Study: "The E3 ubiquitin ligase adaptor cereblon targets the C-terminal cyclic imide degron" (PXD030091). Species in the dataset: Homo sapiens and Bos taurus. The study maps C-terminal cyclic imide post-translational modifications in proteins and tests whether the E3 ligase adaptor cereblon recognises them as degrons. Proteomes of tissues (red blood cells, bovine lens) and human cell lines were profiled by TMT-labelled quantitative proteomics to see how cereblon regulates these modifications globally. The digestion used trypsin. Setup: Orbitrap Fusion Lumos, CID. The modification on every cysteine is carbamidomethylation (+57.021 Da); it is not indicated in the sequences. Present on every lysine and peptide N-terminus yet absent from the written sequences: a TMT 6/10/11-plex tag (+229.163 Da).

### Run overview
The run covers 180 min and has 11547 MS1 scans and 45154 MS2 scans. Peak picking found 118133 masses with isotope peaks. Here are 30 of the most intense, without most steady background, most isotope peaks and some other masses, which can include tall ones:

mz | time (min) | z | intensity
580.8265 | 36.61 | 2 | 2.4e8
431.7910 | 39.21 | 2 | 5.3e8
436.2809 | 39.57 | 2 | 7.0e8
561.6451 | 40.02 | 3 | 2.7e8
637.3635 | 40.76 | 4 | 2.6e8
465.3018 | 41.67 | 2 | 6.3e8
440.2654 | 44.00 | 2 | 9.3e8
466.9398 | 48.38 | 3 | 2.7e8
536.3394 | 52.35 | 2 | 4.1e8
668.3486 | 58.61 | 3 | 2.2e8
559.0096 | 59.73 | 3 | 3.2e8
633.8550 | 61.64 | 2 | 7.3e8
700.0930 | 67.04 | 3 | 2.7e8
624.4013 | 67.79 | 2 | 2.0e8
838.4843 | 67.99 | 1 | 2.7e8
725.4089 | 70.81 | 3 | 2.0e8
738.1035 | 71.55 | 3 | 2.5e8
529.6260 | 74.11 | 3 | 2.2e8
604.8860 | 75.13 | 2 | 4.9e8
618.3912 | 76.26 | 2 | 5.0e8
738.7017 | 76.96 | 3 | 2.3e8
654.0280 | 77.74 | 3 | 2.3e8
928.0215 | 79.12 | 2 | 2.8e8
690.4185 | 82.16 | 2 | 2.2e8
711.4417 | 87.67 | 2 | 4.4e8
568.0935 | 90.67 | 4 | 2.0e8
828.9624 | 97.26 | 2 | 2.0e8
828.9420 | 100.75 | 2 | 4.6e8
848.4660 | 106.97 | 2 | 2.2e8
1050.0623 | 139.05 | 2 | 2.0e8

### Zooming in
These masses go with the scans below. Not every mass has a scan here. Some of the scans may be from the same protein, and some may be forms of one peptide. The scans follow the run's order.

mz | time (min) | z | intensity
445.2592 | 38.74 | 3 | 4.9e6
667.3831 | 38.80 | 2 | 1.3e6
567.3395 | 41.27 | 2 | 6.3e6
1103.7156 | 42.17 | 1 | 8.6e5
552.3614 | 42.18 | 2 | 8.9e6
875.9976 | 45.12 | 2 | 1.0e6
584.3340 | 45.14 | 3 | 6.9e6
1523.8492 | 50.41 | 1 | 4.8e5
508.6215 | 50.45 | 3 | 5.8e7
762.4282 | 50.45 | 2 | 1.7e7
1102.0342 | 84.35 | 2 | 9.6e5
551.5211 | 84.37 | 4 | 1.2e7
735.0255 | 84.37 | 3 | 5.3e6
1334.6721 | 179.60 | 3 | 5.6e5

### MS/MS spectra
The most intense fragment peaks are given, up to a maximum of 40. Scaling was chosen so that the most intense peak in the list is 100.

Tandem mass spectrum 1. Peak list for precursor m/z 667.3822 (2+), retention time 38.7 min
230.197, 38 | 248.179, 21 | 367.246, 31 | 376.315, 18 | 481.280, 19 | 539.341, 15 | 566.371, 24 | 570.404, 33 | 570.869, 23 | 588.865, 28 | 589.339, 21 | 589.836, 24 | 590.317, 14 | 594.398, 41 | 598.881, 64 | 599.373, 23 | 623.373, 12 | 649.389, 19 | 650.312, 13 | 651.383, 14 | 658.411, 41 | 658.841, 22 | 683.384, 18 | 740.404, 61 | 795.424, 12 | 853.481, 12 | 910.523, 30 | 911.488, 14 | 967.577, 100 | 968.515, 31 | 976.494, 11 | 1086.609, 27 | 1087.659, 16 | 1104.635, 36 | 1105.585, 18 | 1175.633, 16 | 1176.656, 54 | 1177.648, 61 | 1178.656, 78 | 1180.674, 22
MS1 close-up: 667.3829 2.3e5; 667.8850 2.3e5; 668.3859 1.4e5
Identified fragments:
539.34,y2
683.38,y4
740.40,y5
853.48,y6
910.52,y7
967.58,y8
481.28,b3
651.38,b5
795.42,b7
Sequences that fit: {"HGGLGGSYK": "99%"}
Source protein: Beta-crystallin B3 (CRYBB3, P19141)

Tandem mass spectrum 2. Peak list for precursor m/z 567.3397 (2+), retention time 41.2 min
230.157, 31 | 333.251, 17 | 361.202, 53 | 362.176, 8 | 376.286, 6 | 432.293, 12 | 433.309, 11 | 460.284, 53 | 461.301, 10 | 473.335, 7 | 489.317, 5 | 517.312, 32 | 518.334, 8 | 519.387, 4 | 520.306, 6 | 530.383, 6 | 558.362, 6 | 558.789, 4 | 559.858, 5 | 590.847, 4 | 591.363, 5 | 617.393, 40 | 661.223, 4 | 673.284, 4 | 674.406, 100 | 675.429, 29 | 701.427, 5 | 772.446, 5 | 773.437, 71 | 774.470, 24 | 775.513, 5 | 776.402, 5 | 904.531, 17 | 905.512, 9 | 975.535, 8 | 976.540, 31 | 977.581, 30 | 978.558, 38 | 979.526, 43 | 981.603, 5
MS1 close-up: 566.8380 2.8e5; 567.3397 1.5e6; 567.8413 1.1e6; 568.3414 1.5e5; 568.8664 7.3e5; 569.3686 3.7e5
Identified fragments:
376.29,y1
433.31,y2
617.39,y4
674.41,y5
361.20,b1
460.28,b2
517.31,b3
432.29,a2
489.32,a3
558.36,precursor-18^2+
Sequences that fit: {"MVGPSGK": "98%"}
Source protein: Protein-L-isoaspartate(D-aspartate) O-methyltransferase (PCMT1, P15246)

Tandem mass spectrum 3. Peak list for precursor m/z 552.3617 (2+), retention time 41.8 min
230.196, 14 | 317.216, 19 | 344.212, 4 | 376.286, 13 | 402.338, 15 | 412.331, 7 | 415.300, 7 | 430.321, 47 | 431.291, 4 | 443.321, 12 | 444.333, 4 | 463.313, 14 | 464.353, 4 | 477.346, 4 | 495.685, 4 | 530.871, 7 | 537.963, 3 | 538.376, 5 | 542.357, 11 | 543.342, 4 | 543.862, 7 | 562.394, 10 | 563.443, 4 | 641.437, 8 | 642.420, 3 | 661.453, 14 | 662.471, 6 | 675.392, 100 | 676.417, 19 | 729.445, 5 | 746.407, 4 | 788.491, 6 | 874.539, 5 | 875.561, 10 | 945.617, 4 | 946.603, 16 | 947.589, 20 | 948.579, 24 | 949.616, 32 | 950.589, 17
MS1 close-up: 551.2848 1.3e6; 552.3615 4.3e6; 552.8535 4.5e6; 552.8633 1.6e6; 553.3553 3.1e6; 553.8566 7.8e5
Identified fragments:
376.29,y1
463.31,y2
562.39,y3
661.45,y4
344.21,b2
542.36,b4
641.44,b5
415.30,a3
543.34,precursor-18^2+
543.86,precursor-17^2+
Sequences that fit: {"GGVVVSK": "99%"}
Source protein: Filensin (BFSP1, Q06002)

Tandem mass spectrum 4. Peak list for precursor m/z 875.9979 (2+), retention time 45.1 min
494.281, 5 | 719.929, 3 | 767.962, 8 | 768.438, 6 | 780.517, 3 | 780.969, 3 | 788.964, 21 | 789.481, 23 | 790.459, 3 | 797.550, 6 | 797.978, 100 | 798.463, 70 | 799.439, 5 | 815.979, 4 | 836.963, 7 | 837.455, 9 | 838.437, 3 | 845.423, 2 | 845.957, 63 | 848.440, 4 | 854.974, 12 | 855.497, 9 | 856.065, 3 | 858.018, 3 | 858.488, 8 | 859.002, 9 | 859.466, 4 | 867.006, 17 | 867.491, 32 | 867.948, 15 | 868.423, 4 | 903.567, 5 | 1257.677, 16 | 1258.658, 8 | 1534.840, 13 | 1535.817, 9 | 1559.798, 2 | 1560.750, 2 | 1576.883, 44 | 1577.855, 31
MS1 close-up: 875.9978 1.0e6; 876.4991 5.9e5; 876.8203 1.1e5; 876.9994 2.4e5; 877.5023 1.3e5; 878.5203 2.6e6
Identified fragments:
494.28,y3
848.44,y6
903.57,b5
1257.68,b8
1576.88,b10
788.96,b10^2+
867.01,precursor-18^2+
867.49,precursor-17^2+
Sequences that fit: {"QYLLRPQEYRR": "90%"}
Source protein: Gamma-crystallin C (CRYGC, Q28088)

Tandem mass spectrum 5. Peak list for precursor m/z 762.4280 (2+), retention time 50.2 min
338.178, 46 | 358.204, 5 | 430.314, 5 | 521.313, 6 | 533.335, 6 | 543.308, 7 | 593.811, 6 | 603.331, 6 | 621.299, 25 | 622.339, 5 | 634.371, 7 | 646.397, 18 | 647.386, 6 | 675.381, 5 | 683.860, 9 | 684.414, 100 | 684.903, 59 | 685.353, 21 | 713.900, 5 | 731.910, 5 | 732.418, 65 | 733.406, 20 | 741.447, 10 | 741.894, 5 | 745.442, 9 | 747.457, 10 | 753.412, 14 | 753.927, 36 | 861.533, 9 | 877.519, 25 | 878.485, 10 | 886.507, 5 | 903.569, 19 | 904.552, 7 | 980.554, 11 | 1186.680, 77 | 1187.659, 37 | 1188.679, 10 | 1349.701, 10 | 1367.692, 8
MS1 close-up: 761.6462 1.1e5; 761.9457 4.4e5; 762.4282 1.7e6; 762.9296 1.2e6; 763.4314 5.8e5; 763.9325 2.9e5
Identified fragments:
338.18,y2
621.30,y5
634.37,b3
747.46,b4
903.57,b5
1186.68,b8
1349.70,b9
675.38,b9^2+
886.51,b5-17
753.41,precursor-18^2+
753.93,precursor-17^2+
Sequences that fit: {"QYLLRPGEYR": "99%"}
Source protein: Gamma-crystallin D (CRYGD, P08209) (or a close relative)

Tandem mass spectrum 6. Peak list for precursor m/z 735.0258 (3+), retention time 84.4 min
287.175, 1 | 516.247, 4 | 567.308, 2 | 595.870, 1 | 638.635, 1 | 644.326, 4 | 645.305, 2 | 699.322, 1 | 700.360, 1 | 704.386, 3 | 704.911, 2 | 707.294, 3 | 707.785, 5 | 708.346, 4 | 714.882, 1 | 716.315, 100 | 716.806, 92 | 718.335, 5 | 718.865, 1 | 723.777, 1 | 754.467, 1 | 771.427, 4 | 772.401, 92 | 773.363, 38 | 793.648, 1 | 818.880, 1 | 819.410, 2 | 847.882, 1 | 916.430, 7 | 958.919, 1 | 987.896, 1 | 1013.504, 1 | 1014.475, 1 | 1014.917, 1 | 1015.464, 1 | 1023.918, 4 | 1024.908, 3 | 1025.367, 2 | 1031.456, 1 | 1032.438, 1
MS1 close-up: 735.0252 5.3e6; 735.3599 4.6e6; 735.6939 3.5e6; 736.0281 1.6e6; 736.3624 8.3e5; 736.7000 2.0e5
Identified fragments:
567.31,y5
916.43,y7
1031.46,y8
516.25,y8^2+
958.92,y15^2+
772.40,b5
644.33,b9^2+
818.88,b11^2+
1014.48,y8-17
Sequences that fit: {"GPSWDPFRDWYPAHSR": "90%"}
Source protein: Heat shock protein beta-1 (HSPB1, Q3T149)

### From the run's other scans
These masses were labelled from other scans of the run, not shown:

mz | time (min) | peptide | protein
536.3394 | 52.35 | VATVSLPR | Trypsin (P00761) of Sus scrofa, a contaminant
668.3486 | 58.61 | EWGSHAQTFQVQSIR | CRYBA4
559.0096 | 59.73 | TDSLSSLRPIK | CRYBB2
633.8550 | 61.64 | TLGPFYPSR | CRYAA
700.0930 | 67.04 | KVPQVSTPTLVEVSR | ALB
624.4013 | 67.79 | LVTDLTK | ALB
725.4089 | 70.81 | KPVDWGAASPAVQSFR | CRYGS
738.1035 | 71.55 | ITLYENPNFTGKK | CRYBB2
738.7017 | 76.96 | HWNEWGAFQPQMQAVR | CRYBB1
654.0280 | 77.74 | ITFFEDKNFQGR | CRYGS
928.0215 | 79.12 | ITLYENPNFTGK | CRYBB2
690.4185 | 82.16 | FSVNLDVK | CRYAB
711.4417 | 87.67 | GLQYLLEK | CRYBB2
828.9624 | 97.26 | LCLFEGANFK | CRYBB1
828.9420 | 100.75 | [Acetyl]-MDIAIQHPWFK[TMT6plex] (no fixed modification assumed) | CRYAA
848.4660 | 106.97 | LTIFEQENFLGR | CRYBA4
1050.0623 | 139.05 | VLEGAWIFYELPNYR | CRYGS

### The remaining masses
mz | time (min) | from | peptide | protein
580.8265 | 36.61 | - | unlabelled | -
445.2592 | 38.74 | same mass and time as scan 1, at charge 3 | HGGLGGSYK | CRYBB3
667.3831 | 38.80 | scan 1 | HGGLGGSYK | CRYBB3
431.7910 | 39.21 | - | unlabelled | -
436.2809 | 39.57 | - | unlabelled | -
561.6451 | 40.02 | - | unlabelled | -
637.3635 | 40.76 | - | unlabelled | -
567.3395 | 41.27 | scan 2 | MVGPSGK | PCMT1
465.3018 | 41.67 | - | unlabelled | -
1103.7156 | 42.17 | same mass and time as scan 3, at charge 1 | GGVVVSK | BFSP1
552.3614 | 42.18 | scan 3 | GGVVVSK | BFSP1
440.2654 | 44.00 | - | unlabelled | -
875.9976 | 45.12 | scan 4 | QYLLRPQEYRR | CRYGC
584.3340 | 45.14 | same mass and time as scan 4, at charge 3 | QYLLRPQEYRR | CRYGC
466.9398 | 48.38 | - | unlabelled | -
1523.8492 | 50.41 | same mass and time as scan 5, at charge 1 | QYLLRPGEYR | CRYGD (or a close relative)
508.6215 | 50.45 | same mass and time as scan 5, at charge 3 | QYLLRPGEYR | CRYGD (or a close relative)
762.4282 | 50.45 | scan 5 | QYLLRPGEYR | CRYGD (or a close relative)
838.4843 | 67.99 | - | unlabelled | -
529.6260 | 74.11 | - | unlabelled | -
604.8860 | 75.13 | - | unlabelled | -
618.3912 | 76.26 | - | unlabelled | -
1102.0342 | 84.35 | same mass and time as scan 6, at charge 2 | GPSWDPFRDWYPAHSR | HSPB1
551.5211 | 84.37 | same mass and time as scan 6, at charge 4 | GPSWDPFRDWYPAHSR | HSPB1
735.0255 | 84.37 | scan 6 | GPSWDPFRDWYPAHSR | HSPB1
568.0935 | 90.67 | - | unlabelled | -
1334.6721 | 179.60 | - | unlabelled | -